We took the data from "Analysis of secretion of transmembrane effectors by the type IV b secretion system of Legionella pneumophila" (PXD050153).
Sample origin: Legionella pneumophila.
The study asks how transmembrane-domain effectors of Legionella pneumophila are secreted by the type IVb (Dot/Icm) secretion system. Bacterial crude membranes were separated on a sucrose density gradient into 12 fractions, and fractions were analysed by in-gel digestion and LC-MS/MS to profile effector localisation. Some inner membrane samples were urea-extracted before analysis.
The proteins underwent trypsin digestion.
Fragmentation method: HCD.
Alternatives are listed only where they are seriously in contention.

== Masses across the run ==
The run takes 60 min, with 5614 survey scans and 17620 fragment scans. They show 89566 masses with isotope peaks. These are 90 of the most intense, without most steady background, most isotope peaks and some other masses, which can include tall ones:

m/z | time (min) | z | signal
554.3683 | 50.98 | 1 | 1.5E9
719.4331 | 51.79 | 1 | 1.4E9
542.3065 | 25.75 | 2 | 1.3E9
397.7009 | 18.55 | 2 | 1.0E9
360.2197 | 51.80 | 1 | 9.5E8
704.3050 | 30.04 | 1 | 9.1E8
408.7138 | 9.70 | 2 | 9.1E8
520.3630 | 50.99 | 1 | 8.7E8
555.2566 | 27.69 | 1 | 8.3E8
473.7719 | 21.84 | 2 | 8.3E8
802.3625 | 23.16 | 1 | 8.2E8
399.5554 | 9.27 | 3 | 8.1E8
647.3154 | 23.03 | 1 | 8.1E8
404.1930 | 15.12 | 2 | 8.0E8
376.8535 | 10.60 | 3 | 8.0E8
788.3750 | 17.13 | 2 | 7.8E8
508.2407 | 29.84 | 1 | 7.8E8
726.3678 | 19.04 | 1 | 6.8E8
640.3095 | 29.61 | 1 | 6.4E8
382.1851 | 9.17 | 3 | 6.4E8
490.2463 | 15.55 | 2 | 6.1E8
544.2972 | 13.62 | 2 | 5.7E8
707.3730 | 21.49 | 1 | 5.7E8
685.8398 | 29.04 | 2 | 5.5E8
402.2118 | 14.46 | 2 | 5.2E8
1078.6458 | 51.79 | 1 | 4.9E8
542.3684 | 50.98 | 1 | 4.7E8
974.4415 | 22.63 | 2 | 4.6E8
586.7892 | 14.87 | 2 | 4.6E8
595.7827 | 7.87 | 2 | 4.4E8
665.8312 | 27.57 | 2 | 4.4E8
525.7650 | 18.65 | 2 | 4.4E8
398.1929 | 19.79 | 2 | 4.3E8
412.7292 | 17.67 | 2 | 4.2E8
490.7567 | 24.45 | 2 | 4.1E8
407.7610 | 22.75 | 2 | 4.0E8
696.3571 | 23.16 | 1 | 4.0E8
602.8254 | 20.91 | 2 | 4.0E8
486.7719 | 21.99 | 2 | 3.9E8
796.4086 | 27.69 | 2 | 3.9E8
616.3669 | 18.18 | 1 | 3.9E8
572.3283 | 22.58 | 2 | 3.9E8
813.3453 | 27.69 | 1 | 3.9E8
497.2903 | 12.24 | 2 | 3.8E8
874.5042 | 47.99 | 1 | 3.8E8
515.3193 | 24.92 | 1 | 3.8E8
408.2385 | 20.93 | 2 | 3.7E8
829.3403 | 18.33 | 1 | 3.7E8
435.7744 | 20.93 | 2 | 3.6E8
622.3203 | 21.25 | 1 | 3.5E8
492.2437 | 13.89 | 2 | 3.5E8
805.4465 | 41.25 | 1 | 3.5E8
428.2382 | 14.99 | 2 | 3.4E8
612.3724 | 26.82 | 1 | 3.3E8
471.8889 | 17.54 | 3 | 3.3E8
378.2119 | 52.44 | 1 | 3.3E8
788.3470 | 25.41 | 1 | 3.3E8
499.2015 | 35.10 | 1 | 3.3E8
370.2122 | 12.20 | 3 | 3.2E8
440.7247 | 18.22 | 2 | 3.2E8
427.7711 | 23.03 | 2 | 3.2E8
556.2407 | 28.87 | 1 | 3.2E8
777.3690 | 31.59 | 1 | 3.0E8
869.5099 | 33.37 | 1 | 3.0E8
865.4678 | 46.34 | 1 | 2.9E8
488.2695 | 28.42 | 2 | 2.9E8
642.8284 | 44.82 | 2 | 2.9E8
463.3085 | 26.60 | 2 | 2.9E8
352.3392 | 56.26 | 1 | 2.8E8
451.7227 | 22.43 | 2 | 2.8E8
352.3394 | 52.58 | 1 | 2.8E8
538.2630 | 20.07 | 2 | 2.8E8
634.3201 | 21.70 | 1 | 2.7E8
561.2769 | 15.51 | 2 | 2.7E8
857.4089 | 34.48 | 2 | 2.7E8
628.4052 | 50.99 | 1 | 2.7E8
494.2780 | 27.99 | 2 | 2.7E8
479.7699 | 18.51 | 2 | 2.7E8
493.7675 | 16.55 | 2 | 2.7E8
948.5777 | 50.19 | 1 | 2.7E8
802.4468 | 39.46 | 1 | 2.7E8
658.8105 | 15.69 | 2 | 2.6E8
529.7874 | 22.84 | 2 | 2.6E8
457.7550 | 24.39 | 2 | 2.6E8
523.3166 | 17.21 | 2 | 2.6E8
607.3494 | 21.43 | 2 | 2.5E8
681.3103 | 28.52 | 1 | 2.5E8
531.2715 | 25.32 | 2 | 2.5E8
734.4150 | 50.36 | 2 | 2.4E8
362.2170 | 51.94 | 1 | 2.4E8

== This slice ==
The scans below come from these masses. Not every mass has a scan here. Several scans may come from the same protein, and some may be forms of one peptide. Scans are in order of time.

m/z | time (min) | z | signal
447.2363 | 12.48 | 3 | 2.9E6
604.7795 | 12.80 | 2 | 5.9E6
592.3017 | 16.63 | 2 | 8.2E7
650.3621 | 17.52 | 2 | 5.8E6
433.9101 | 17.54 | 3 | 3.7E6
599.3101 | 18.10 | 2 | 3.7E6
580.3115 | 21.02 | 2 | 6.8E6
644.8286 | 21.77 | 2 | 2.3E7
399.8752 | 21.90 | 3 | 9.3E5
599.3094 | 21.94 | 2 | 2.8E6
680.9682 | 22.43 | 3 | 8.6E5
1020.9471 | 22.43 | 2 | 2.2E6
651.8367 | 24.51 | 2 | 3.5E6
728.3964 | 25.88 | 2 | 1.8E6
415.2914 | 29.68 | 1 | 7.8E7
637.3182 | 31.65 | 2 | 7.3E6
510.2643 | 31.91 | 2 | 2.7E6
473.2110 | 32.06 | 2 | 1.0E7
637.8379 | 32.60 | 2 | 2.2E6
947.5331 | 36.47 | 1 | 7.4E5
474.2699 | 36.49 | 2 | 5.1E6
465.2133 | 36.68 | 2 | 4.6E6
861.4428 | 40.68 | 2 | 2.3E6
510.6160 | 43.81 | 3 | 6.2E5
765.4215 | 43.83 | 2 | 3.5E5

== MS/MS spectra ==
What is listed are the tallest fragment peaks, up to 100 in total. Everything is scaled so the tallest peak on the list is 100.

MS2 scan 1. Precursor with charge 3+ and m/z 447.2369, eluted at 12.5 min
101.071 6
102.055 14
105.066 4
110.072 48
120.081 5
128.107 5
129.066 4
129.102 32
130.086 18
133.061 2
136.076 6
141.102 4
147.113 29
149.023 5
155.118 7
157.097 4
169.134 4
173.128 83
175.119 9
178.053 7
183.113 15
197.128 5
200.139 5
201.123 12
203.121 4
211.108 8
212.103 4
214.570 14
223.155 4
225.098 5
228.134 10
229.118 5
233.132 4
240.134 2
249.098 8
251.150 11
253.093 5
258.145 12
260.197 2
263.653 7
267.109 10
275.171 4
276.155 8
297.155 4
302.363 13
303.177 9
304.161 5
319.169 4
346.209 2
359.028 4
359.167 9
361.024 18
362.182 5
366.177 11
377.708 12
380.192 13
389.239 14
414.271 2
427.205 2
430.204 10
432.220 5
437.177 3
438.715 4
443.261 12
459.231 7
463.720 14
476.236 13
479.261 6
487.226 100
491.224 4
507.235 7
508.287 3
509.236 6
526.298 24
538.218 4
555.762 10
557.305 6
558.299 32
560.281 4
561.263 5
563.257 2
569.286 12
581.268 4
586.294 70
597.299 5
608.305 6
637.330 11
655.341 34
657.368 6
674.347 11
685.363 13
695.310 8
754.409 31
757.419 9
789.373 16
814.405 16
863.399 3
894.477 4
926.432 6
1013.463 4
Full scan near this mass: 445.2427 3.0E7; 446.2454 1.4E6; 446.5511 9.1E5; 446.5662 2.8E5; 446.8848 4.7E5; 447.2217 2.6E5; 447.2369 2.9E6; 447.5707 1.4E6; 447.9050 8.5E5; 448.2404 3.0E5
Proposed peptide: RDSAGVVEHLEK
Probability correct: 99%
Source protein: NADH-quinone oxidoreductase subunit E (lpg2785, Q5ZRU2)
Fragment matches: 101.07 [internal AG-CO]; 102.06 [imm(E)]; 110.07 [imm(H)]; 129.07 [internal AG]; 129.10 [y1-H2O]; 130.09 [y1-NH3]; 147.11 [y1]; 157.10 [internal GV]; 201.12 [internal VE-CO]; 211.11 [internal VE-H2O]; 223.16 [internal HL-CO]; 228.13 [internal AGV]; 229.12 [internal VE]; 249.10 [internal EH-H2O]; 251.15 [internal HL]; 258.15 [y2-H2O]; 263.65 [y4²⁺]; 267.11 [internal EH]; 276.16 [y2]; 319.17 [y5-H2O²⁺]; 359.17 [b3]; 362.18 [internal EHL-H2O]; 366.18 [internal VEH]; 377.71 [y6²⁺]; 380.19 [internal EHL]; 389.24 [y3]; 430.20 [b4]; 459.23 [a5]; 476.24 [b9²⁺]; 479.26 [internal VEHL]; 487.23 [b5]; 508.29 [y4-H2O]; 509.24 [internal EHLE]; 526.30 [y4]; 558.30 [a6]; 586.29 [b6]; 597.30 [b11²⁺]; 637.33 [y5-H2O]; 655.34 [y5]; 657.37 [a7]; 685.36 [b7]; 754.41 [y6]; 814.41 [b8]

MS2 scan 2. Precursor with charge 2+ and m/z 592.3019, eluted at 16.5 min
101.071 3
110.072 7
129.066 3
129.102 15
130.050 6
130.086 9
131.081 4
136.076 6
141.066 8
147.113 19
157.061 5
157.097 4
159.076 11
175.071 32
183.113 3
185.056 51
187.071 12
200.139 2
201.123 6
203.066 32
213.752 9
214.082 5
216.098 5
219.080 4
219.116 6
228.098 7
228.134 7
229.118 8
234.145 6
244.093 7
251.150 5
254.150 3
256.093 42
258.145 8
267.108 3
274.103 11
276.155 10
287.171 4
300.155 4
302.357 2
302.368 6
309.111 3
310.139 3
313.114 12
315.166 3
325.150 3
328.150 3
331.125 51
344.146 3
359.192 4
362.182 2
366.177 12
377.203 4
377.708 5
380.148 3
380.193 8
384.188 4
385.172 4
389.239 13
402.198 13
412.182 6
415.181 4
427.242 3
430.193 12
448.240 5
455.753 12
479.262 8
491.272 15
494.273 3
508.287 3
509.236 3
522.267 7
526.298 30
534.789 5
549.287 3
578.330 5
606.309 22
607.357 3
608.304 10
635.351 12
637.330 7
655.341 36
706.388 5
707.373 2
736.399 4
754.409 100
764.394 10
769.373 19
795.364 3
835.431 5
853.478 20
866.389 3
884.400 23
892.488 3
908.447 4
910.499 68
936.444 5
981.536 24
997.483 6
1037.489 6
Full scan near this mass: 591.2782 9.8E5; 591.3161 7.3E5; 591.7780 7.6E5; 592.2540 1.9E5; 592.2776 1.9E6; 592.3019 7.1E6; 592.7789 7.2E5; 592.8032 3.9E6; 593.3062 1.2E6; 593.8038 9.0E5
Relative to scan 1, this peptide measures about 156.10 Da lighter. Recurring here: that scan's y1, y2, y3, y4, y5, y6 and y6²⁺. Moved by the same mass: that scan's b3 to 203.07 (b2 here), b4 to 274.10 (b3 here), b5 to 331.13 (b4 here), b6 to 430.19 (b5 here).
Proposed peptide: DSAGVVEHLEK
Probability correct: 99%
Source protein: NADH-quinone oxidoreductase subunit E (lpg2785, Q5ZRU2)
Fragment matches: 101.07 [internal AG-CO]; 110.07 [imm(H)]; 129.07 [internal AG]; 129.10 [y1-H2O]; 130.09 [y1-NH3]; 131.08 [internal SA-CO]; 141.07 [internal SA-H2O]; 147.11 [y1]; 157.10 [internal GV]; 159.08 [internal SA]; 175.07 [a2]; 185.06 [b2-H2O]; 201.12 [internal VE-CO]; 203.07 [b2]; 216.10 [internal SAG]; 228.13 [internal AGV]; 229.12 [internal VE]; 251.15 [internal HL]; 256.09 [b3-H2O]; 258.15 [y2-H2O]; 267.11 [internal EH]; 274.10 [b3]; 276.16 [y2]; 313.11 [b4-H2O]; 315.17 [internal SAGV]; 331.13 [b4]; 362.18 [internal EHL-H2O]; 366.18 [internal VEH]; 377.71 [y6²⁺]; 380.19 [internal EHL]; 389.24 [y3]; 402.20 [a5]; 412.18 [b5-H2O]; 427.24 [y7²⁺]; 430.19 [b5]; 455.75 [y8²⁺]; 479.26 [internal VEHL]; 491.27 [y9²⁺]; 508.29 [y4-H2O]; 509.24 [internal EHLE]; 526.30 [y4]; 534.79 [y10²⁺]; 637.33 [y5-H2O]; 655.34 [y5]; 736.40 [y6-H2O]; 754.41 [y6]; 795.36 [b8]; 853.48 [y7]; 892.49 [y8-H2O]; 908.45 [b9]; 910.50 [y8]; 981.54 [y9]; 1037.49 [b10]

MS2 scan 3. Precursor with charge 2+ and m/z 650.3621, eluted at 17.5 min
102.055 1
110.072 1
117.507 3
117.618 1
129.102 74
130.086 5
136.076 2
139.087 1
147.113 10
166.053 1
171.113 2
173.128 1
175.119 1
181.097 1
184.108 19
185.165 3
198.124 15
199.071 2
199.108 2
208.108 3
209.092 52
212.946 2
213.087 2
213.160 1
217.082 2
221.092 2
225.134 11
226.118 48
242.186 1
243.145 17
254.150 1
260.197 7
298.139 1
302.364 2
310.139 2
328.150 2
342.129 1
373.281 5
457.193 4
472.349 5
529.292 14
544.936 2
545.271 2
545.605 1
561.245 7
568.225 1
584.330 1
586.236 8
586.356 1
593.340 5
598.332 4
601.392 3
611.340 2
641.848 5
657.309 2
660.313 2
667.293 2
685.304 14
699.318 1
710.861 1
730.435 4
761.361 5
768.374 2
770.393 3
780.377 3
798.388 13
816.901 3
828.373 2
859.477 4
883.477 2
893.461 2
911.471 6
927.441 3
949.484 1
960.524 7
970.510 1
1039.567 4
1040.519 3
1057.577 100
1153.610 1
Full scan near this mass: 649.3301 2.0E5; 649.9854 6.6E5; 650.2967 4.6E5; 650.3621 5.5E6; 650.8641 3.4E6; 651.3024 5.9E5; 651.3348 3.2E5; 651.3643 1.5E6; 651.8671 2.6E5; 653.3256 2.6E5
Proposed peptide: NKPTEEEVLLK
Probability correct: 99%
Source protein: Alginate O-acetyltransferase (JBJ86_10535, A0AAN5T220)
Fragment matches: 102.06 [imm(E)]; 129.10 [y1-H2O]; 130.09 [y1-NH3]; 147.11 [y1]; 171.11 [internal PT-CO]; 181.10 [internal PT-H2O]; 185.17 [internal VL-CO]; 199.11 [internal PT]; 213.16 [internal VL]; 225.13 [b2-H2O]; 226.12 [b2-NH3]; 242.19 [y2-H2O]; 243.15 [b2]; 260.20 [y2]; 310.14 [internal PTE-H2O]; 328.15 [internal PTE]; 373.28 [y3]; 457.19 [internal PTEE]; 472.35 [y4]; 529.29 [y9²⁺]; 584.33 [y10-H2O²⁺]; 586.24 [internal PTEEE]; 593.34 [y10²⁺]; 601.39 [y5]; 641.85 [precursor-NH3²⁺]; 685.30 [internal PTEEEV]; 730.44 [y6]; 828.37 [b7]; 859.48 [y7]; 927.44 [b8]; 960.52 [y8]; 1039.57 [y9-H2O]; 1040.52 [b9]; 1057.58 [y9]; 1153.61 [b10]

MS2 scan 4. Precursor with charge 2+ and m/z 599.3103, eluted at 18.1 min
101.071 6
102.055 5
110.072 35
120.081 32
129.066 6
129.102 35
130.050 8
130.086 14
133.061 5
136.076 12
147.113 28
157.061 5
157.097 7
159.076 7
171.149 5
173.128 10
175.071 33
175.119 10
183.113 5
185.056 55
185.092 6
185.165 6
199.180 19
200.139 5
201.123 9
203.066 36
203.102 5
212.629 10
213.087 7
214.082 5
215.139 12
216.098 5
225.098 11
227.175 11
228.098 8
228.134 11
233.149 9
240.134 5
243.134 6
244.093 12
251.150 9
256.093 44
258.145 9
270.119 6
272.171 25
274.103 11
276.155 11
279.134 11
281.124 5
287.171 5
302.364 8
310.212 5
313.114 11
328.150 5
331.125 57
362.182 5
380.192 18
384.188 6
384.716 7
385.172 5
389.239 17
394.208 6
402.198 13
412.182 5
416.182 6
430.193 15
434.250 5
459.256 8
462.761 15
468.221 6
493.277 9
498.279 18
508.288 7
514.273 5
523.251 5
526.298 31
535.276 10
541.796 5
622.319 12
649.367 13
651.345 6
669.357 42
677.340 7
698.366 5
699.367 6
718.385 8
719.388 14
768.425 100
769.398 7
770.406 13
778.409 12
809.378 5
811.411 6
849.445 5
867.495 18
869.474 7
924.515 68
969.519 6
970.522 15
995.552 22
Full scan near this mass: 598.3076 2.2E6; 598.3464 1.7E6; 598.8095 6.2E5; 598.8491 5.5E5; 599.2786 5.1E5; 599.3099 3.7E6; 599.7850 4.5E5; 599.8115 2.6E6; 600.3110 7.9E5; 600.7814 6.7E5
Compared with scan 2, the neutral mass is about 14.02 Da heavier. The peaks in common include scan 2's b2, b3, b4, b5, y1, y2, y3 and y4. Shifted by that mass, divided by the ion's charge: that scan's b8 to 809.38, y5 to 669.36, y6 to 768.43, y6²⁺ to 384.72, y7 to 867.50.
Proposed peptide: DSAGVVE[Methyl]HLEK
Probability correct: 90%
Source protein: NADH-quinone oxidoreductase subunit E (lpg2785, Q5ZRU2)
Fragment matches: 101.07 [internal AG-CO]; 102.06 [imm(E)]; 110.07 [imm(H)]; 129.07 [internal AG]; 129.10 [y1-H2O]; 130.09 [y1-NH3]; 147.11 [y1]; 157.10 [internal GV]; 159.08 [internal SA]; 175.07 [a2]; 185.06 [b2-H2O]; 203.07 [b2]; 215.14 [internal VE[Methyl]-CO]; 216.10 [internal SAG]; 228.13 [internal AGV]; 243.13 [internal VE[Methyl]]; 251.15 [internal HL]; 256.09 [b3-H2O]; 258.15 [y2-H2O]; 274.10 [b3]; 276.16 [y2]; 281.12 [internal E[Methyl]H]; 313.11 [b4-H2O]; 331.13 [b4]; 362.18 [internal VE[Methyl]H-H2O]; 380.19 [internal VE[Methyl]H]; 384.72 [y6²⁺]; 389.24 [y3]; 394.21 [internal E[Methyl]HL]; 402.20 [a5]; 412.18 [b5-H2O]; 430.19 [b5]; 434.25 [y7²⁺]; 462.76 [y8²⁺]; 493.28 [internal VE[Methyl]HL]; 498.28 [y9²⁺]; 508.29 [y4-H2O]; 523.25 [internal E[Methyl]HLE]; 526.30 [y4]; 541.80 [y10²⁺]; 651.35 [y5-H2O]; 669.36 [y5]; 768.43 [y6]; 809.38 [b8]; 867.50 [y7]; 924.52 [y8]; 995.55 [y9]

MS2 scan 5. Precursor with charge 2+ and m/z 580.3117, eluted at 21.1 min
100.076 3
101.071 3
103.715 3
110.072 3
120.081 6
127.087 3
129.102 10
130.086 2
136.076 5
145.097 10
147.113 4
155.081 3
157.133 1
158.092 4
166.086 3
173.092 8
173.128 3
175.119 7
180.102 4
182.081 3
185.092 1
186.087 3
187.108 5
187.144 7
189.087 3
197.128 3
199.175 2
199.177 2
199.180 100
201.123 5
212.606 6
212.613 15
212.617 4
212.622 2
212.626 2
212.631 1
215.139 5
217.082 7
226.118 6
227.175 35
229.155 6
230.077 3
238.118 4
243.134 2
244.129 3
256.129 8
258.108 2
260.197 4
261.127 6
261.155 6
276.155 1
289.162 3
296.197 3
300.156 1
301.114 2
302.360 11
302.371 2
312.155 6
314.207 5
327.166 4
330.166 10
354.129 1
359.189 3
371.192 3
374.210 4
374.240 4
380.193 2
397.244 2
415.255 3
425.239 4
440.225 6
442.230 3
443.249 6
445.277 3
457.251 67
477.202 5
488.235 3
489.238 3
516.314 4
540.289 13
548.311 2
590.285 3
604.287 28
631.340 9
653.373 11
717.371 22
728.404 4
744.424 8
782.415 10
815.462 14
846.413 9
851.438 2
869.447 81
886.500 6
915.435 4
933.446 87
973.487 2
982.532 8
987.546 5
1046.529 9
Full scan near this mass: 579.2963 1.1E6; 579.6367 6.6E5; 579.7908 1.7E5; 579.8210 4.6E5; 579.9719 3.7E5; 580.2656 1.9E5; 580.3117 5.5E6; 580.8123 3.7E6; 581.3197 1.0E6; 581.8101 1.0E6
Proposed peptide: ILSQ[Deamidated]LM[Oxidation]PANR
Probability correct: 99%
Source protein: NADH-quinone oxidoreductase subunit E (lpg2785, Q5ZRU2)
Fragment matches: 158.09 [y1-NH3]; 173.13 [internal LS-CO]; 175.12 [y1]; 186.09 [internal AN]; 189.09 [internal SQ[Deamidated]-CO]; 199.18 [a2]; 201.12 [internal LS]; 215.14 [internal Q[Deamidated]L-CO]; 217.08 [internal SQ[Deamidated]]; 227.18 [b2]; 243.13 [internal Q[Deamidated]L]; 261.13 [internal LM[Oxidation]]; 289.16 [y2]; 296.20 [b3-H2O]; 312.16 [internal LSQ[Deamidated]-H2O]; 314.21 [b3]; 330.17 [internal LSQ[Deamidated]]; 359.19 [y6²⁺]; 415.26 [a4]; 425.24 [b4-H2O]; 440.23 [y4-NH3]; 443.25 [b4]; 457.25 [y4]; 477.20 [internal SQ[Deamidated]LM[Oxidation]]; 540.29 [y5-CH4SO]; 548.31 [precursor-CH4SO²⁺]; 604.29 [y5]; 653.37 [y6-CH4SO]; 717.37 [y6]; 782.42 [b7-H2O]; 846.41 [y7]; 869.45 [y8-CH4SO]; 915.44 [y8-H2O]; 933.45 [y8]; 982.53 [y9-CH4SO]; 1046.53 [y9]

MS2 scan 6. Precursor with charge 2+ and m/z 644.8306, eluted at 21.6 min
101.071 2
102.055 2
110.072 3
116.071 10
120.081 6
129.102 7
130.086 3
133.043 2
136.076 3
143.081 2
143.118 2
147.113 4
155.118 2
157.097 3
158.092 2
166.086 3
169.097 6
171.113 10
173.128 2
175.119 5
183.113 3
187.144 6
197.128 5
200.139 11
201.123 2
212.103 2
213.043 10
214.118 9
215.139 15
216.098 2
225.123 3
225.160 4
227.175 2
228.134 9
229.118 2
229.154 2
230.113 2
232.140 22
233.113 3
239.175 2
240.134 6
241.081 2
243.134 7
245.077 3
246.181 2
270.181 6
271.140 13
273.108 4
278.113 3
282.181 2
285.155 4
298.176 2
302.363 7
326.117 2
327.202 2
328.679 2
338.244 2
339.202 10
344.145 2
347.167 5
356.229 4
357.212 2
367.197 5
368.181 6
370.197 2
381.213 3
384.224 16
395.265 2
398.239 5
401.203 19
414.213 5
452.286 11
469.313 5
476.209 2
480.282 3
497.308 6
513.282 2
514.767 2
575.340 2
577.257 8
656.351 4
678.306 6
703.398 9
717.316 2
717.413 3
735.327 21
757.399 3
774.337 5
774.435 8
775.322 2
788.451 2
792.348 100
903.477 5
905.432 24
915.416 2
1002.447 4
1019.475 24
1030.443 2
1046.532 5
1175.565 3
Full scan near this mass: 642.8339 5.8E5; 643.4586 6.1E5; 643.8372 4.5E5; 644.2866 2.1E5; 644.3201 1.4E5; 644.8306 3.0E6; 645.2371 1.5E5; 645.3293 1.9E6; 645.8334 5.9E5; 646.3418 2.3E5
Proposed peptide: LGVNLGGTTEDGR
Probability correct: 99%
Source protein: NADH-quinone oxidoreductase subunit E (lpg2785, Q5ZRU2)
Fragment matches: 102.06 [imm(E)]; 129.10 [internal GV-CO]; 143.12 [a2]; 157.10 [internal GV]; 158.09 [y1-NH3]; 171.11 [b2]; 175.12 [y1]; 200.14 [internal NL-CO]; 214.12 [internal VN]; 216.10 [internal GGT]; 228.13 [internal NL]; 232.14 [y2]; 245.08 [internal ED]; 270.18 [b3]; 271.14 [internal GVN]; 285.16 [internal NLG]; 327.20 [internal VNL]; 347.17 [y3]; 356.23 [a4]; 367.20 [b4-NH3]; 384.22 [b4]; 469.31 [a5]; 476.21 [y4]; 480.28 [b5-NH3]; 497.31 [b5]; 577.26 [y5]; 678.31 [y6]; 717.32 [y7-H2O]; 735.33 [y7]; 774.34 [y8-H2O]; 775.32 [y8-NH3]; 792.35 [y8]; 905.43 [y9]; 1002.45 [y10-NH3]; 1019.48 [y10]; 1175.57 [y12]

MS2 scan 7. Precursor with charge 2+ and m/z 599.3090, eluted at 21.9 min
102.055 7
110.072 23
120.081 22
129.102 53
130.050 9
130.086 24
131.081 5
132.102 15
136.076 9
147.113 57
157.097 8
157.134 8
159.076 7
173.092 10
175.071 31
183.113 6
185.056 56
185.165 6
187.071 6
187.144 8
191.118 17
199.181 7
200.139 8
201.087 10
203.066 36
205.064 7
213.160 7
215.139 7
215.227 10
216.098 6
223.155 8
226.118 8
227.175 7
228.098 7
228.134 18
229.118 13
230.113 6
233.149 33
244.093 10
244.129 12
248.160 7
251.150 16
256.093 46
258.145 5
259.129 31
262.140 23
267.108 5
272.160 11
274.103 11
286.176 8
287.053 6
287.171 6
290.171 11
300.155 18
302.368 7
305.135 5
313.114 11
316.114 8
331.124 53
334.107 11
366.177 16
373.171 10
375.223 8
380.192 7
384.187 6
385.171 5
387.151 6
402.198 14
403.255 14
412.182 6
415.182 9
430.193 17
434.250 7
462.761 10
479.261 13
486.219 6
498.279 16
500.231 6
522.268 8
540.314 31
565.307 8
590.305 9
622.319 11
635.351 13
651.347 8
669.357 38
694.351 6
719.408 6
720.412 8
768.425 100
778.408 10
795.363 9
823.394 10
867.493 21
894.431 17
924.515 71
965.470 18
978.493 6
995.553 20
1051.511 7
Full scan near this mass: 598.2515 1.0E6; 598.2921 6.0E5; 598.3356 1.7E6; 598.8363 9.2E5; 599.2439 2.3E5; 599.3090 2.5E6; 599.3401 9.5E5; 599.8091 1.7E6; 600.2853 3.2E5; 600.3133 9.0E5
Same precursor as scan 4, but 4 min later. A modification may sit on another residue here, which would move the fragments between the two sites. Recurring here: that scan's y5, y6, y7, y7²⁺, y8, y8²⁺, y9 and y9²⁺.
Proposed peptide: DSAGVVEHLE[Methyl]K
Probability correct: 90%
Source protein: NADH-quinone oxidoreductase subunit E (lpg2785, Q5ZRU2)
Fragment matches: 102.06 [imm(E)]; 110.07 [imm(H)]; 129.10 [y1-H2O]; 130.09 [y1-NH3]; 131.08 [internal SA-CO]; 147.11 [y1]; 157.10 [internal GV]; 159.08 [internal SA]; 175.07 [a2]; 185.06 [b2-H2O]; 203.07 [b2]; 216.10 [internal SAG]; 223.16 [internal HL-CO]; 228.13 [internal AGV]; 229.12 [internal VE]; 251.15 [internal HL]; 256.09 [b3-H2O]; 267.11 [internal EH]; 272.16 [y2-H2O]; 274.10 [b3]; 290.17 [y2]; 313.11 [b4-H2O]; 331.12 [b4]; 366.18 [internal VEH]; 380.19 [internal EHL]; 402.20 [a5]; 403.26 [y3]; 412.18 [b5-H2O]; 430.19 [b5]; 434.25 [y7²⁺]; 462.76 [y8²⁺]; 479.26 [internal VEHL]; 498.28 [y9²⁺]; 540.31 [y4]; 590.31 [precursor-H2O²⁺]; 651.35 [y5-H2O]; 669.36 [y5]; 768.43 [y6]; 795.36 [b8]; 867.49 [y7]; 924.52 [y8]; 995.55 [y9]; 1051.51 [b10]

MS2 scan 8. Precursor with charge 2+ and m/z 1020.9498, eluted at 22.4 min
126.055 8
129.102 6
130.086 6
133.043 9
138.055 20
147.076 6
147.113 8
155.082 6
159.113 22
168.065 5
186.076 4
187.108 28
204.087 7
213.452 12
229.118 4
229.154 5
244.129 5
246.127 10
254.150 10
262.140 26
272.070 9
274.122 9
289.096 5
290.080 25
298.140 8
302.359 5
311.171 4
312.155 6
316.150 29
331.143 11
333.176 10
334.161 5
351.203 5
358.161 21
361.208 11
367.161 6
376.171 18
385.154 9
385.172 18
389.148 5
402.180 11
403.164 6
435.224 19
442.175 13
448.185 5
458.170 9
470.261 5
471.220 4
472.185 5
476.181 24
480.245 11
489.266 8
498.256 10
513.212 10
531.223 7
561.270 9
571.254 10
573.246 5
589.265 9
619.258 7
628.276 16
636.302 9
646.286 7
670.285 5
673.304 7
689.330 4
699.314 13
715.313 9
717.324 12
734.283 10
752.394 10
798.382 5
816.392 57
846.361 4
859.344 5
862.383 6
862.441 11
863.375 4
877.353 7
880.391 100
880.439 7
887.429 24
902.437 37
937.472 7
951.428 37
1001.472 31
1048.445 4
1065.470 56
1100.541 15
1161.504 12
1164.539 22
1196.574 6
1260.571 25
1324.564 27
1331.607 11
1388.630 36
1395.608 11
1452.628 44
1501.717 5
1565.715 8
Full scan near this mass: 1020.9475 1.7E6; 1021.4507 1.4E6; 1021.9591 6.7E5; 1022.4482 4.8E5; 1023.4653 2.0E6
Proposed peptide: SVEC[Carbamidomethyl]LGAC[Carbamidomethyl]VNAPM[Oxidation]M[Oxidation]QVDK
Probability correct: 99%
Source protein: NADH-quinone oxidoreductase subunit E (lpg2785, Q5ZRU2)
Fragment matches: 129.10 [y1-H2O]; 130.09 [y1-NH3]; 133.04 [imm(C(cam))]; 147.11 [y1]; 159.11 [a2]; 187.11 [b2]; 229.12 [internal VE]; 244.13 [y2-H2O]; 246.13 [internal C[Carbamidomethyl]L-CO]; 262.14 [y2]; 272.07 [internal EC[Carbamidomethyl]-H2O]; 274.12 [internal C[Carbamidomethyl]L]; 289.10 [internal GAC[Carbamidomethyl]]; 290.08 [internal EC[Carbamidomethyl]]; 298.14 [b3-H2O]; 316.15 [b3]; 331.14 [internal C[Carbamidomethyl]LG]; 361.21 [y3]; 385.15 [internal EC[Carbamidomethyl]L-H2O]; 389.15 [internal VEC[Carbamidomethyl]]; 402.18 [internal C[Carbamidomethyl]LGA]; 403.16 [internal EC[Carbamidomethyl]L]; 448.19 [a4]; 458.17 [b4-H2O]; 476.18 [b4]; 489.27 [y4]; 561.27 [a5]; 571.25 [b5-H2O]; 589.27 [b5]; 619.26 [internal PM[Oxidation]M[Oxidation]QV]; 628.28 [b6-H2O]; 636.30 [y5]; 646.29 [b6]; 689.33 [a7]; 699.31 [b7-H2O]; 717.32 [b7]; 734.28 [internal PM[Oxidation]M[Oxidation]QVD]; 816.39 [y7-CH4SO]; 859.34 [b8-H2O]; 862.38 [y7-H2O]; 863.38 [y15²⁺]; 877.35 [b8]; 880.39 [y7]; 887.43 [y8-CH4SO]; 951.43 [y8]; 1001.47 [y9-CH4SO]; 1048.45 [y9-NH3]; 1065.47 [y9]; 1100.54 [y10-CH4SO]; 1161.50 [b11]; 1164.54 [y10]; 1260.57 [y11-CH4SO]; 1324.56 [y11]; 1331.61 [y12-CH4SO]; 1388.63 [y13-CH4SO]; 1395.61 [y12]; 1452.63 [y13]; 1501.72 [y14-CH4SO]; 1565.72 [y14]

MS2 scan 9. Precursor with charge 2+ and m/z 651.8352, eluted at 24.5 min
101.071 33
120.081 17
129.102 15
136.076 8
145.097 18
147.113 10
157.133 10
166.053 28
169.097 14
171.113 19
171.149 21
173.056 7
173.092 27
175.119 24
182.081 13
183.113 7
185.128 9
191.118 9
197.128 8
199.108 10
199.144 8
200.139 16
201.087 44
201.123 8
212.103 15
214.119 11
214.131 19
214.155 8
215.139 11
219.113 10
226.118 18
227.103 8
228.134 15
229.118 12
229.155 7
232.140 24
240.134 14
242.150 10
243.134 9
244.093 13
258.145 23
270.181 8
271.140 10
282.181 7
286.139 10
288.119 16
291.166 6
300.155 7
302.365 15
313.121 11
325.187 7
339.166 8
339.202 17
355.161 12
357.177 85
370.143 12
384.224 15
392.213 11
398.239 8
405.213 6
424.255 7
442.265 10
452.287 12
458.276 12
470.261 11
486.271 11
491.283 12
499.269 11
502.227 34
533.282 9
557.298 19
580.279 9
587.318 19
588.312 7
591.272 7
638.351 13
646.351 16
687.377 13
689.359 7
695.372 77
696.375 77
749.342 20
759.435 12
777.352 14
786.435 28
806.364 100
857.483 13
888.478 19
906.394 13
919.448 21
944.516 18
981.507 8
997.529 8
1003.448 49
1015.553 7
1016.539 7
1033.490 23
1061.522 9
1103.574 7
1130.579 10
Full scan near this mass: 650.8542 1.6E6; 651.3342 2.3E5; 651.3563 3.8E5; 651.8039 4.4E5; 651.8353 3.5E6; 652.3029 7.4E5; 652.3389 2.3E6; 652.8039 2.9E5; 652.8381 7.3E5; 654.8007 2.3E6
Relative to scan 6, this peptide measures about 14.01 Da heavier. Shared peaks include that scan's b2, b3, b4, y1 and y2. Moved by the same mass: that scan's y5 to 591.27, y7 to 749.34, y8 to 806.36, y9 to 919.45, y10 to 1033.49.
Proposed peptide: LGVNLGGTTE[Methyl]DGR
Probability correct: 75%
Other contenders: LGVNLGGTTED[Methyl]GR, 10%
Source protein: NADH-quinone oxidoreductase subunit E (lpg2785, Q5ZRU2)
Fragment matches for the first candidate: 171.11 [b2]; 175.12 [y1]; 214.13 [y2-H2O]; 228.13 [internal LGG]; 232.14 [y2]; 270.18 [b3]; 271.14 [internal GVN]; 384.22 [b4]; 591.27 [y5]; 695.37 [b8-NH3]; 749.34 [y7]; 806.36 [y8]; 919.45 [y9]; 1033.49 [y10]

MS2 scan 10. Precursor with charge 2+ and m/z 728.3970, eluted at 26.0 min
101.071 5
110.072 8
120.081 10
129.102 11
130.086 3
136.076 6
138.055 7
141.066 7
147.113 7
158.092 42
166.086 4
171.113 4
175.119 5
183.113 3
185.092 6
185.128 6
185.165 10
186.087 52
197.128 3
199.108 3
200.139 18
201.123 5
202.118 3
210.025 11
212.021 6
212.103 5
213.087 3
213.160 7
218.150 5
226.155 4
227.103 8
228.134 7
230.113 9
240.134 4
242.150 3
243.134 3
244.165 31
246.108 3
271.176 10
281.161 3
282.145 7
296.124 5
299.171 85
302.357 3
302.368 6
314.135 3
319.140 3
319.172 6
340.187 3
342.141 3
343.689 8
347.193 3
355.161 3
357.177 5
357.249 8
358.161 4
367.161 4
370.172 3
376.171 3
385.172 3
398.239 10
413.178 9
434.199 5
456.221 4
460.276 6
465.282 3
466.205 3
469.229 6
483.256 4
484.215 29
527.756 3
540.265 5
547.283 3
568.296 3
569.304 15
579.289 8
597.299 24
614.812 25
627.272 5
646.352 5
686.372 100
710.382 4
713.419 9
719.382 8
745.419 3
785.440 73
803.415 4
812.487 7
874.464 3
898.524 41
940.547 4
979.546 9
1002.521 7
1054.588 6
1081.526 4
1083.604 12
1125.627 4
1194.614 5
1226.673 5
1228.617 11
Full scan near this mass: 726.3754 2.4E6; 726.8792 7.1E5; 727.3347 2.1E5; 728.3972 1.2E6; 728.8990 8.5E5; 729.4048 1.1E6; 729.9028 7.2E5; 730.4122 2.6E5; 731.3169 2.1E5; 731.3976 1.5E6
Proposed peptide: QTTANQVNLELPK
Probability correct: 90%
Source protein: Alginate O-acetyltransferase (JBJ86_10535, A0AAN5T220)
Fragment matches: 101.07 [a1]; 129.10 [y1-H2O]; 130.09 [y1-NH3]; 147.11 [y1]; 202.12 [a2]; 212.10 [b2-H2O]; 213.09 [b2-NH3]; 226.16 [y2-H2O]; 230.11 [b2]; 244.17 [y2]; 314.14 [b3-NH3]; 357.25 [y3]; 385.17 [b4-NH3]; 627.27 [b6-NH3]; 713.42 [y6]; 719.38 [precursor-H2O²⁺]; 812.49 [y7]; 940.55 [y8]; 1054.59 [y9]; 1081.53 [b10-H2O]; 1125.63 [y10]; 1194.61 [b11-H2O]; 1226.67 [y11]

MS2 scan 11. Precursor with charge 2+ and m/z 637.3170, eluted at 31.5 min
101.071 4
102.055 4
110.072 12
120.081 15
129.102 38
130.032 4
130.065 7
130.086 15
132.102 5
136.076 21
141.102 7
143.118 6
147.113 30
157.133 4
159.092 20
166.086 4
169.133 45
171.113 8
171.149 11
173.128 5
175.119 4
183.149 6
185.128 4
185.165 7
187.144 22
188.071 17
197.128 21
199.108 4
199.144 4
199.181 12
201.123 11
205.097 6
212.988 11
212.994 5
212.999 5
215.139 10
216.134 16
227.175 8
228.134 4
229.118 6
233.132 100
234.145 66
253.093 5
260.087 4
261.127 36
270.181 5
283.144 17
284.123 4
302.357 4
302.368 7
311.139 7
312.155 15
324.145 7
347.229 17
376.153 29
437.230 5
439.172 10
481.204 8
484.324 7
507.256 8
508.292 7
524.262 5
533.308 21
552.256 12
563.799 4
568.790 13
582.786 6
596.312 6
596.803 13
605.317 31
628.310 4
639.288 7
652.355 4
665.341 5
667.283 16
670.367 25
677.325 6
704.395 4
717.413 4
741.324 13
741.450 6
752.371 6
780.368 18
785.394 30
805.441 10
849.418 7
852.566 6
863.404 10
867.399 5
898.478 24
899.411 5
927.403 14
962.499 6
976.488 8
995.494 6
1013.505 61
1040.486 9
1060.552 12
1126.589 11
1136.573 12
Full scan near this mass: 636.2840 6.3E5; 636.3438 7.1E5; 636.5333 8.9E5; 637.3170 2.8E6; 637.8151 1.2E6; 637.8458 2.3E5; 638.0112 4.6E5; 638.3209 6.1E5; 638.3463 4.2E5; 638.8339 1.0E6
Proposed peptide: M[Oxidation]LDIDHWISK
Probability correct: 99%
Source protein: NADH-quinone oxidoreductase subunit E (lpg2785, Q5ZRU2)
Fragment matches: 110.07 [imm(H)]; 129.10 [y1-H2O]; 130.09 [y1-NH3]; 147.11 [y1]; 159.09 [imm(W)]; 173.13 [internal IS-CO]; 197.13 [b2-CH4SO]; 201.12 [internal IS]; 216.13 [y2-H2O]; 229.12 [internal LD]; 233.13 [a2]; 234.15 [y2]; 253.09 [internal DH]; 261.13 [b2]; 312.16 [b3-CH4SO]; 324.15 [internal HW]; 347.23 [y3]; 376.15 [b3]; 437.23 [internal HWI]; 439.17 [internal DHW]; 481.20 [internal DIDH]; 507.26 [y8²⁺]; 524.26 [internal HWIS]; 533.31 [y4]; 552.26 [internal IDHW]; 563.80 [y9²⁺]; 605.32 [precursor-CH4SO²⁺]; 628.31 [precursor-H2O²⁺]; 652.36 [y5-H2O]; 670.37 [y5]; 677.33 [b6-CH4SO]; 741.32 [b6]; 785.39 [y6]; 863.40 [b7-CH4SO]; 898.48 [y7]; 899.41 [a7]; 927.40 [b7]; 976.49 [b8-CH4SO]; 995.49 [y8-H2O]; 1013.51 [y8]; 1040.49 [b8]; 1126.59 [y9]

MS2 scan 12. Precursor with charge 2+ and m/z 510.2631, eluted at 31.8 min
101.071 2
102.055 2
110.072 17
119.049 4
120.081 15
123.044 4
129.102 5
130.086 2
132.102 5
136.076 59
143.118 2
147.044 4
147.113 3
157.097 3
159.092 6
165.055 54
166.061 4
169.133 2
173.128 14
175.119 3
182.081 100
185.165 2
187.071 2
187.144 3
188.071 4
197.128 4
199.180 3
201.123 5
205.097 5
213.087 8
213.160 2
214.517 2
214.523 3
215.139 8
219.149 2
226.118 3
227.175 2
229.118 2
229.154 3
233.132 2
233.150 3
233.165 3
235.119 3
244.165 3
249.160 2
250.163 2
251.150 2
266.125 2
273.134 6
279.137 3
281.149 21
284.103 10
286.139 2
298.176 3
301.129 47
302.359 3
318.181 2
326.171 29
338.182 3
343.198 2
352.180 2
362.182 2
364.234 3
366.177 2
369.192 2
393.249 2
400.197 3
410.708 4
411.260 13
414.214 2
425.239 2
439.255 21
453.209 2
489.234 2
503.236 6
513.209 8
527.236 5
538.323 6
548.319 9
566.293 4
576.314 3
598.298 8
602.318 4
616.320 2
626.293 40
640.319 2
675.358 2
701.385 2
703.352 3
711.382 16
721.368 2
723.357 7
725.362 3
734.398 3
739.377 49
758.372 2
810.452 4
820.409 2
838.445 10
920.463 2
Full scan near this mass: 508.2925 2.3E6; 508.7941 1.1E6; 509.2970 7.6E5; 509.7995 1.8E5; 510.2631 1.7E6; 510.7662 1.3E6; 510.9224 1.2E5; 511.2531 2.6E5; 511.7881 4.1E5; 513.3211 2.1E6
Proposed peptide: YHPDLIVY
Probability correct: 98%
Source protein: Alginate O-acetyltransferase (JBJ86_10535, A0AAN5T220)
Fragment matches: 110.07 [imm(H)]; 136.08 [imm(Y)]; 182.08 [y1]; 185.17 [internal IV-CO]; 199.18 [internal LI-CO]; 201.12 [internal DL-CO]; 213.09 [internal PD]; 213.16 [internal IV]; 227.18 [internal LI]; 229.12 [internal DL]; 235.12 [internal HP]; 273.13 [a2]; 281.15 [y2]; 301.13 [b2]; 326.17 [internal PDL]; 439.26 [internal PDLI]; 513.21 [b4]; 538.32 [internal PDLIV]; 598.30 [a5]; 626.29 [b5]; 701.39 [y6-H2O]; 711.38 [a6]; 721.37 [b6-H2O]; 739.38 [b6]; 810.45 [a7]; 838.45 [b7]

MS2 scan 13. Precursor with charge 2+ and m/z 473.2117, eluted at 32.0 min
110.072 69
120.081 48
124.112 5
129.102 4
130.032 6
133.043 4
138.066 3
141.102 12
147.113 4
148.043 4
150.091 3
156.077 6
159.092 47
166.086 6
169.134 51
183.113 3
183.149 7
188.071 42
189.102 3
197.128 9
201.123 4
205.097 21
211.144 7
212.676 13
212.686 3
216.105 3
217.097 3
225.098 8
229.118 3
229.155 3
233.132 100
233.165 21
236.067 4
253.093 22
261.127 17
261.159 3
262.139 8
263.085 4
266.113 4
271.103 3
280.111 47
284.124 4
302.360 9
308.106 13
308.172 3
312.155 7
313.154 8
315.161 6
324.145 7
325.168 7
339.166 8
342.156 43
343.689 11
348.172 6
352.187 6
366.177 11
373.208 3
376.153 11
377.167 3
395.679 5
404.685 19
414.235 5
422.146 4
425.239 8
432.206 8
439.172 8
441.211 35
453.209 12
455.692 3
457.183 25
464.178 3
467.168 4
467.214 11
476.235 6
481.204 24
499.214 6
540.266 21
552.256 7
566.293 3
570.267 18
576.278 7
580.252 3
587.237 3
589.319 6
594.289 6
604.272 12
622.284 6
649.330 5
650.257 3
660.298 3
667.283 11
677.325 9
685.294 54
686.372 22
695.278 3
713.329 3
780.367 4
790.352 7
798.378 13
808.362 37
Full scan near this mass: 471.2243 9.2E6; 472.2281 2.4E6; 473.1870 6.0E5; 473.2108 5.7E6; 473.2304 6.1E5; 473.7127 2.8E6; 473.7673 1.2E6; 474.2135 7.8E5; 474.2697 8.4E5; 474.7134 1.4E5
Compared with scan 11, this peptide measures about 328.21 Da lighter. Shared peaks include scan 11's b2 and b3. Shifted by that mass: that scan's y4 to 205.10 (y1 here), y5 to 342.16 (y2 here), y6 to 457.18 (y3 here), y7 to 570.27 (y4 here), y8 to 685.29 (y5 here).
Proposed peptide: M[Oxidation]LDIDHW
Probability correct: 99%
Source protein: NADH-quinone oxidoreductase subunit E (lpg2785, Q5ZRU2)
Fragment matches: 110.07 [imm(H)]; 159.09 [imm(W)]; 197.13 [b2-CH4SO]; 205.10 [y1]; 233.13 [a2]; 261.13 [b2]; 312.16 [b3-CH4SO]; 324.15 [y2-H2O]; 342.16 [y2]; 366.18 [internal IDH]; 376.15 [b3]; 425.24 [b4-CH4SO]; 439.17 [y3-H2O]; 441.21 [precursor-CH4SO²⁺]; 457.18 [y3]; 481.20 [internal DIDH]; 540.27 [b5-CH4SO]; 552.26 [y4-H2O]; 570.27 [y4]; 667.28 [y5-H2O]; 677.33 [b6-CH4SO]; 685.29 [y5]; 780.37 [y6-H2O]; 798.38 [y6]

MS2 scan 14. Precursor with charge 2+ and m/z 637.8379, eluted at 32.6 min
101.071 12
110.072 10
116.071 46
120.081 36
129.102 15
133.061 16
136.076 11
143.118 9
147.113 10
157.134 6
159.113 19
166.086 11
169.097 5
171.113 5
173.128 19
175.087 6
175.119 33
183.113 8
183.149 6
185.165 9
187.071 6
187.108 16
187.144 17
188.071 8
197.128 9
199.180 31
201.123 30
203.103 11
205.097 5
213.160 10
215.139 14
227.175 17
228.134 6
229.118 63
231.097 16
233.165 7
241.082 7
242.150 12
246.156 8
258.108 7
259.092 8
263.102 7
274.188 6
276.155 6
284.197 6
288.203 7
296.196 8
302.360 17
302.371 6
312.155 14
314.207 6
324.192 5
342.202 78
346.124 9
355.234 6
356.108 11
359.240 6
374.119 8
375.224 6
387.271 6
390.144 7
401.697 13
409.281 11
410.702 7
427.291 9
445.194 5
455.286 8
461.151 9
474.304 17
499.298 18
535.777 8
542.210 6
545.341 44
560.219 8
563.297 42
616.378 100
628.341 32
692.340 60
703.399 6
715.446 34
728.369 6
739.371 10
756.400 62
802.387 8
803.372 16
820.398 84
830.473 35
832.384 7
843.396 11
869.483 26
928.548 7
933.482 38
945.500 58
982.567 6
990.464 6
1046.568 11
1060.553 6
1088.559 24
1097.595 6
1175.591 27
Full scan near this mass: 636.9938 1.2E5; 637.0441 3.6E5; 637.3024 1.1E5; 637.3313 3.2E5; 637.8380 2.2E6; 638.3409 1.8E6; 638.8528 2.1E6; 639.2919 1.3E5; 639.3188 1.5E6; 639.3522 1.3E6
Proposed peptide: LDLLQEGM[Oxidation]LAR
Probability correct: 90%
Source protein: Alginate O-acetyltransferase (JBJ86_10535, A0AAN5T220)
Fragment matches: 101.07 [imm(Q)]; 175.12 [y1]; 201.12 [a2]; 229.12 [b2]; 246.16 [y2]; 314.21 [a3]; 324.19 [b3-H2O]; 342.20 [b3]; 355.23 [internal LLQ]; 359.24 [y3]; 401.70 [y7-H2O²⁺]; 410.70 [y7²⁺]; 427.29 [a4]; 455.29 [b4]; 499.30 [y5-CH4SO]; 563.30 [y5]; 628.34 [y6-CH4SO]; 692.34 [y6]; 756.40 [y7-CH4SO]; 802.39 [y7-H2O]; 803.37 [y7-NH3]; 820.40 [y7]; 869.48 [y8-CH4SO]; 933.48 [y8]; 982.57 [y9-CH4SO]; 1046.57 [y9]; 1097.60 [y10-CH4SO]

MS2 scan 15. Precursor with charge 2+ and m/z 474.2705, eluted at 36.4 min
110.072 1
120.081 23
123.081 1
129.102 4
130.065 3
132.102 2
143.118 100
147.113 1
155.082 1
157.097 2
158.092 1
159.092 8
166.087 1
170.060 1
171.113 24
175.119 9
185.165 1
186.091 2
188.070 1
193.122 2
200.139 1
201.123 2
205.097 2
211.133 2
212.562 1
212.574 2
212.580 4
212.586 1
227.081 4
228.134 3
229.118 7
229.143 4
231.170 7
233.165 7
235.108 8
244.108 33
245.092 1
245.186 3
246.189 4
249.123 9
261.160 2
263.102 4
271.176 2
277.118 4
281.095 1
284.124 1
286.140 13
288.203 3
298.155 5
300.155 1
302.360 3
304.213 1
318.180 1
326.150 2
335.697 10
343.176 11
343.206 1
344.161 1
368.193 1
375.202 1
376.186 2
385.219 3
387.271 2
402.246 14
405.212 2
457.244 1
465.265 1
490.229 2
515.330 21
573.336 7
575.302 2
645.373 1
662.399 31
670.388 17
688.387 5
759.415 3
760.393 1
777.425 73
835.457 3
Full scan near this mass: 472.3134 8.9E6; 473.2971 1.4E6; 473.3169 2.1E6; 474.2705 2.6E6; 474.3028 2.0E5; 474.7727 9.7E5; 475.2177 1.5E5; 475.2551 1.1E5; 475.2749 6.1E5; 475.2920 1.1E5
Proposed peptide: GIDFINLR
Probability correct: 99%
Source protein: Alginate O-acetyltransferase (JBJ86_10535, A0AAN5T220)
Fragment matches: 120.08 [imm(F)]; 143.12 [a2]; 158.09 [y1-NH3]; 171.11 [b2]; 175.12 [y1]; 200.14 [internal IN-CO]; 201.12 [internal ID-CO]; 228.13 [internal IN]; 229.12 [internal ID]; 233.17 [internal FI-CO]; 235.11 [internal DF-CO]; 261.16 [internal FI]; 263.10 [internal DF]; 271.18 [y2-NH3]; 286.14 [b3]; 288.20 [y2]; 375.20 [internal FIN]; 376.19 [internal IDF]; 385.22 [y3-NH3]; 402.25 [y3]; 465.27 [precursor-H2O²⁺]; 490.23 [internal DFIN]; 515.33 [y4]; 645.37 [y5-NH3]; 662.40 [y5]; 759.42 [y6-H2O]; 760.39 [y6-NH3]; 777.43 [y6]

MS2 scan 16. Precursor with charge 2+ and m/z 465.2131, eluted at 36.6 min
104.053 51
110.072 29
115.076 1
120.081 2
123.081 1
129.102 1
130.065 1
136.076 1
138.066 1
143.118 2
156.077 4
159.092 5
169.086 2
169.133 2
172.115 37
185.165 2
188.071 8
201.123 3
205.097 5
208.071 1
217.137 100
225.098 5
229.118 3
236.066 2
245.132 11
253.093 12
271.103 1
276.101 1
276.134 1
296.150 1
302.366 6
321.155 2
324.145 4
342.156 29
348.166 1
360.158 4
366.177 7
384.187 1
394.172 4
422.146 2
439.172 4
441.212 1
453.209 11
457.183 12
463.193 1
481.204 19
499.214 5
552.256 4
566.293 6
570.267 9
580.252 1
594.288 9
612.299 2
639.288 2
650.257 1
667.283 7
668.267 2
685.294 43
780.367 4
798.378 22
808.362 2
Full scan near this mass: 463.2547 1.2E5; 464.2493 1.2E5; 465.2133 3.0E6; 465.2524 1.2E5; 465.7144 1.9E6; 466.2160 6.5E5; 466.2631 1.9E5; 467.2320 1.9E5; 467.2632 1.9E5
Relative to scan 13, the neutral mass is about 16.00 Da lighter. Recurring here: that scan's y1, y2, y3, y4, y5 and y6. Shifted by that mass: that scan's b2 to 245.13, b3 to 360.16.
Proposed peptide: MLDIDHW
Probability correct: 99%
Source protein: NADH-quinone oxidoreductase subunit E (lpg2785, Q5ZRU2)
Fragment matches: 104.05 [imm(M)]; 110.07 [imm(H)]; 159.09 [imm(W)]; 201.12 [internal LD-CO]; 205.10 [y1]; 217.14 [a2]; 225.10 [internal DH-CO]; 229.12 [internal LD]; 245.13 [b2]; 253.09 [internal DH]; 324.15 [y2-H2O]; 342.16 [y2]; 360.16 [b3]; 366.18 [internal IDH]; 439.17 [y3-H2O]; 457.18 [y3]; 481.20 [internal DIDH]; 552.26 [y4-H2O]; 570.27 [y4]; 667.28 [y5-H2O]; 685.29 [y5]; 780.37 [y6-H2O]; 798.38 [y6]

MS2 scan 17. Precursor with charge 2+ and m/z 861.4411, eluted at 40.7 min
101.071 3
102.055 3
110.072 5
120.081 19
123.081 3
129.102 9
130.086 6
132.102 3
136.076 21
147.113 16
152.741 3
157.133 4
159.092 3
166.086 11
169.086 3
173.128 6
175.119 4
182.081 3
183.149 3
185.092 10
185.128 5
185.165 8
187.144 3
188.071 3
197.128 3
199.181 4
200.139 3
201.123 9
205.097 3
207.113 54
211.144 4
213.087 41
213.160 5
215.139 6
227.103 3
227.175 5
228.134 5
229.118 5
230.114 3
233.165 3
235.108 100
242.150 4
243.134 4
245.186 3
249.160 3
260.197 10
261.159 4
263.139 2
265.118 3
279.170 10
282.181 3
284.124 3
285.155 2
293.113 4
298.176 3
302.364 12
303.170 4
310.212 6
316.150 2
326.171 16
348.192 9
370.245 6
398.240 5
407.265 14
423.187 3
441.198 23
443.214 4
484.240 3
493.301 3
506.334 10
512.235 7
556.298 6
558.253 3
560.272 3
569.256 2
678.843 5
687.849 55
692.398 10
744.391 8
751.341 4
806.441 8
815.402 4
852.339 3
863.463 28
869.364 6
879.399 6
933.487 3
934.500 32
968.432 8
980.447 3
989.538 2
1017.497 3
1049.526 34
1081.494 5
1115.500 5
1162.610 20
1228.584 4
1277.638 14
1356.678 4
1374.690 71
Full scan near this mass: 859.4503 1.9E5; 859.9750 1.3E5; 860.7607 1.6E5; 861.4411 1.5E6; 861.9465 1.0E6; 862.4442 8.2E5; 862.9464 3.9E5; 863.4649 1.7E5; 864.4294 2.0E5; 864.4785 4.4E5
Proposed peptide: AYIPDLDAGNGEVFLK
Probability correct: 99%
Source protein: Alginate O-acetyltransferase (JBJ86_10535, A0AAN5T220)
Fragment matches: 102.06 [imm(E)]; 120.08 [imm(F)]; 129.10 [y1-H2O]; 130.09 [y1-NH3]; 136.08 [imm(Y)]; 147.11 [y1]; 183.15 [internal IP-CO]; 185.09 [internal PD-CO]; 201.12 [internal DL-CO]; 207.11 [a2]; 211.14 [internal IP]; 213.09 [internal PD]; 229.12 [internal DL]; 233.17 [internal FL-CO]; 235.11 [b2]; 260.20 [y2]; 261.16 [internal FL]; 326.17 [internal IPD]; 348.19 [b3]; 407.27 [y3]; 441.20 [internal PDLD]; 506.33 [y4]; 512.24 [internal PDLDA]; 560.27 [b5]; 569.26 [internal PDLDAG]; 678.84 [y13-H2O²⁺]; 687.85 [y13²⁺]; 692.40 [y6]; 744.39 [y14²⁺]; 806.44 [y7]; 863.46 [y8]; 934.50 [y9]; 1049.53 [y10]; 1162.61 [y11]; 1277.64 [y12]; 1356.68 [y13-H2O]; 1374.69 [y13]

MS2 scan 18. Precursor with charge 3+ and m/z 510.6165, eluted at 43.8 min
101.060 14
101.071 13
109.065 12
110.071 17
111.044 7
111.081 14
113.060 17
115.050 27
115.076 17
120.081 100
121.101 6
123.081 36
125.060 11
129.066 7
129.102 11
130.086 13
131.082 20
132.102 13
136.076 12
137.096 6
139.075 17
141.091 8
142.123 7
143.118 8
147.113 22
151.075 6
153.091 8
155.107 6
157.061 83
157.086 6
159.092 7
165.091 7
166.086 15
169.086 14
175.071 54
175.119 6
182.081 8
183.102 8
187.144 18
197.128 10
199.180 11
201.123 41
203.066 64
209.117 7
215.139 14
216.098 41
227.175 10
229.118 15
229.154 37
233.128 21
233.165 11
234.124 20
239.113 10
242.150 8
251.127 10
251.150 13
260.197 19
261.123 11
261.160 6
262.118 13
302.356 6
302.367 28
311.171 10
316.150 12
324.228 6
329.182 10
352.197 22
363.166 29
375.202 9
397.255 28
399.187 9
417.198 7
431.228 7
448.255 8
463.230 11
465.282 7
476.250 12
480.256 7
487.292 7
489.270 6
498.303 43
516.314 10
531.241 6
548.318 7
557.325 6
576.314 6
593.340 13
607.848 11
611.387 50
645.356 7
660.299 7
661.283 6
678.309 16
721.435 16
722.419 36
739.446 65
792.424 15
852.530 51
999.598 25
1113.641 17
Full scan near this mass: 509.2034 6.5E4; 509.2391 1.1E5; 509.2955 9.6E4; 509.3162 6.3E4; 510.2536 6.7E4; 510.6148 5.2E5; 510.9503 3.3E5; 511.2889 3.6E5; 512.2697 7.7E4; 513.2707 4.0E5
Proposed peptide: SDLTNFLQLTHIK
Probability correct: 99%
Source protein: Alginate O-acetyltransferase (JBJ86_10535, A0AAN5T220)
Fragment matches: 101.07 [imm(Q)]; 110.07 [imm(H)]; 120.08 [imm(F)]; 129.10 [y1-H2O]; 130.09 [y1-NH3]; 147.11 [y1]; 175.07 [a2]; 187.14 [internal LT-CO]; 197.13 [internal LT-H2O]; 201.12 [internal DL-CO]; 203.07 [b2]; 215.14 [internal LT]; 216.10 [internal TN]; 229.12 [internal DL]; 233.17 [internal FL-CO]; 234.12 [internal NF-CO]; 239.11 [internal TH]; 242.15 [internal LQ]; 251.15 [internal HI]; 260.20 [y2]; 261.16 [internal FL]; 262.12 [internal NF]; 311.17 [internal LTN-H2O]; 316.15 [b3]; 329.18 [internal LTN]; 352.20 [internal LTH]; 363.17 [internal TNF]; 375.20 [internal NFL]; 397.26 [y3]; 399.19 [b4-H2O]; 417.20 [b4]; 465.28 [internal LTHI]; 476.25 [internal LTNF]; 480.26 [internal QLTH]; 498.30 [y4]; 531.24 [b5]; 548.32 [y9-H2O²⁺]; 557.33 [y9²⁺]; 607.85 [y10²⁺]; 611.39 [y5]; 660.30 [b6-H2O]; 661.28 [b6-NH3]; 678.31 [b6]; 721.44 [y6-H2O]; 722.42 [y6-NH3]; 739.45 [y6]; 852.53 [y7]; 999.60 [y8]; 1113.64 [y9]

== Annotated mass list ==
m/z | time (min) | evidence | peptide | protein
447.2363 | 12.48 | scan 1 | RDSAGVVEHLEK | NADH-quinone oxidoreductase subunit E (Q5ZRU2)
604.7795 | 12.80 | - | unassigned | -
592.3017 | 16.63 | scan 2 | DSAGVVEHLEK | NADH-quinone oxidoreductase subunit E (Q5ZRU2)
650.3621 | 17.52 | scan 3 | NKPTEEEVLLK | Alginate O-acetyltransferase (A0AAN5T220)
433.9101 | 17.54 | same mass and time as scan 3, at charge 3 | NKPTEEEVLLK | Alginate O-acetyltransferase (A0AAN5T220)
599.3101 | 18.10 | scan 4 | DSAGVVE[Methyl]HLEK | NADH-quinone oxidoreductase subunit E (Q5ZRU2)
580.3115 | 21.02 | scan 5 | ILSQ[Deamidated]LM[Oxidation]PANR | NADH-quinone oxidoreductase subunit E (Q5ZRU2)
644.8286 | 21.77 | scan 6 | LGVNLGGTTEDGR | NADH-quinone oxidoreductase subunit E (Q5ZRU2)
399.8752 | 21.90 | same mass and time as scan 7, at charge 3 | DSAGVVEHLE[Methyl]K | NADH-quinone oxidoreductase subunit E (Q5ZRU2)
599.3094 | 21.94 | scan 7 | DSAGVVEHLE[Methyl]K | NADH-quinone oxidoreductase subunit E (Q5ZRU2)
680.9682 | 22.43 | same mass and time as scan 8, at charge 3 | SVEC[Carbamidomethyl]LGAC[Carbamidomethyl]VNAPM[Oxidation]M[Oxidation]QVDK | NADH-quinone oxidoreductase subunit E (Q5ZRU2)
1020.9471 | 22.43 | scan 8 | SVEC[Carbamidomethyl]LGAC[Carbamidomethyl]VNAPM[Oxidation]M[Oxidation]QVDK | NADH-quinone oxidoreductase subunit E (Q5ZRU2)
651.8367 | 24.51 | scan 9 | LGVNLGGTTE[Methyl]DGR (site uncertain) | NADH-quinone oxidoreductase subunit E (Q5ZRU2)
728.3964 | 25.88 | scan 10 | QTTANQVNLELPK | Alginate O-acetyltransferase (A0AAN5T220)
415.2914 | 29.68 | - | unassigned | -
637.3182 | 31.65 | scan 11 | M[Oxidation]LDIDHWISK | NADH-quinone oxidoreductase subunit E (Q5ZRU2)
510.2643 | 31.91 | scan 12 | YHPDLIVY | Alginate O-acetyltransferase (A0AAN5T220)
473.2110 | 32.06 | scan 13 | M[Oxidation]LDIDHW | NADH-quinone oxidoreductase subunit E (Q5ZRU2)
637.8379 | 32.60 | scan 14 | LDLLQEGM[Oxidation]LAR | Alginate O-acetyltransferase (A0AAN5T220)
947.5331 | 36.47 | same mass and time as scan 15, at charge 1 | GIDFINLR | Alginate O-acetyltransferase (A0AAN5T220)
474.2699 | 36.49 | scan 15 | GIDFINLR | Alginate O-acetyltransferase (A0AAN5T220)
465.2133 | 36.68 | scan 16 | MLDIDHW | NADH-quinone oxidoreductase subunit E (Q5ZRU2)
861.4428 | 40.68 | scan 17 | AYIPDLDAGNGEVFLK | Alginate O-acetyltransferase (A0AAN5T220)
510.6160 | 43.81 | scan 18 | SDLTNFLQLTHIK | Alginate O-acetyltransferase (A0AAN5T220)
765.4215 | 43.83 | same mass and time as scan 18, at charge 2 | SDLTNFLQLTHIK | Alginate O-acetyltransferase (A0AAN5T220)

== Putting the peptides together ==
- Scans 1, 2, 4, 5, 6, 7, 8, 9, 11, 13 and 16: 7 peptides of NADH-quinone oxidoreductase subunit E (lpg2785, Q5ZRU2). These scans cover residues 8-27, 101-112, 114-126 and 131-148 of its 167 residues.
- Scans 3, 10, 12, 14, 15, 17 and 18: 7 peptides of Alginate O-acetyltransferase (JBJ86_10535, A0AAN5T220). These scans cover residues 124-134, 181-199, 262-274, 371-378, 393-405 and 430-445 of its 519 residues.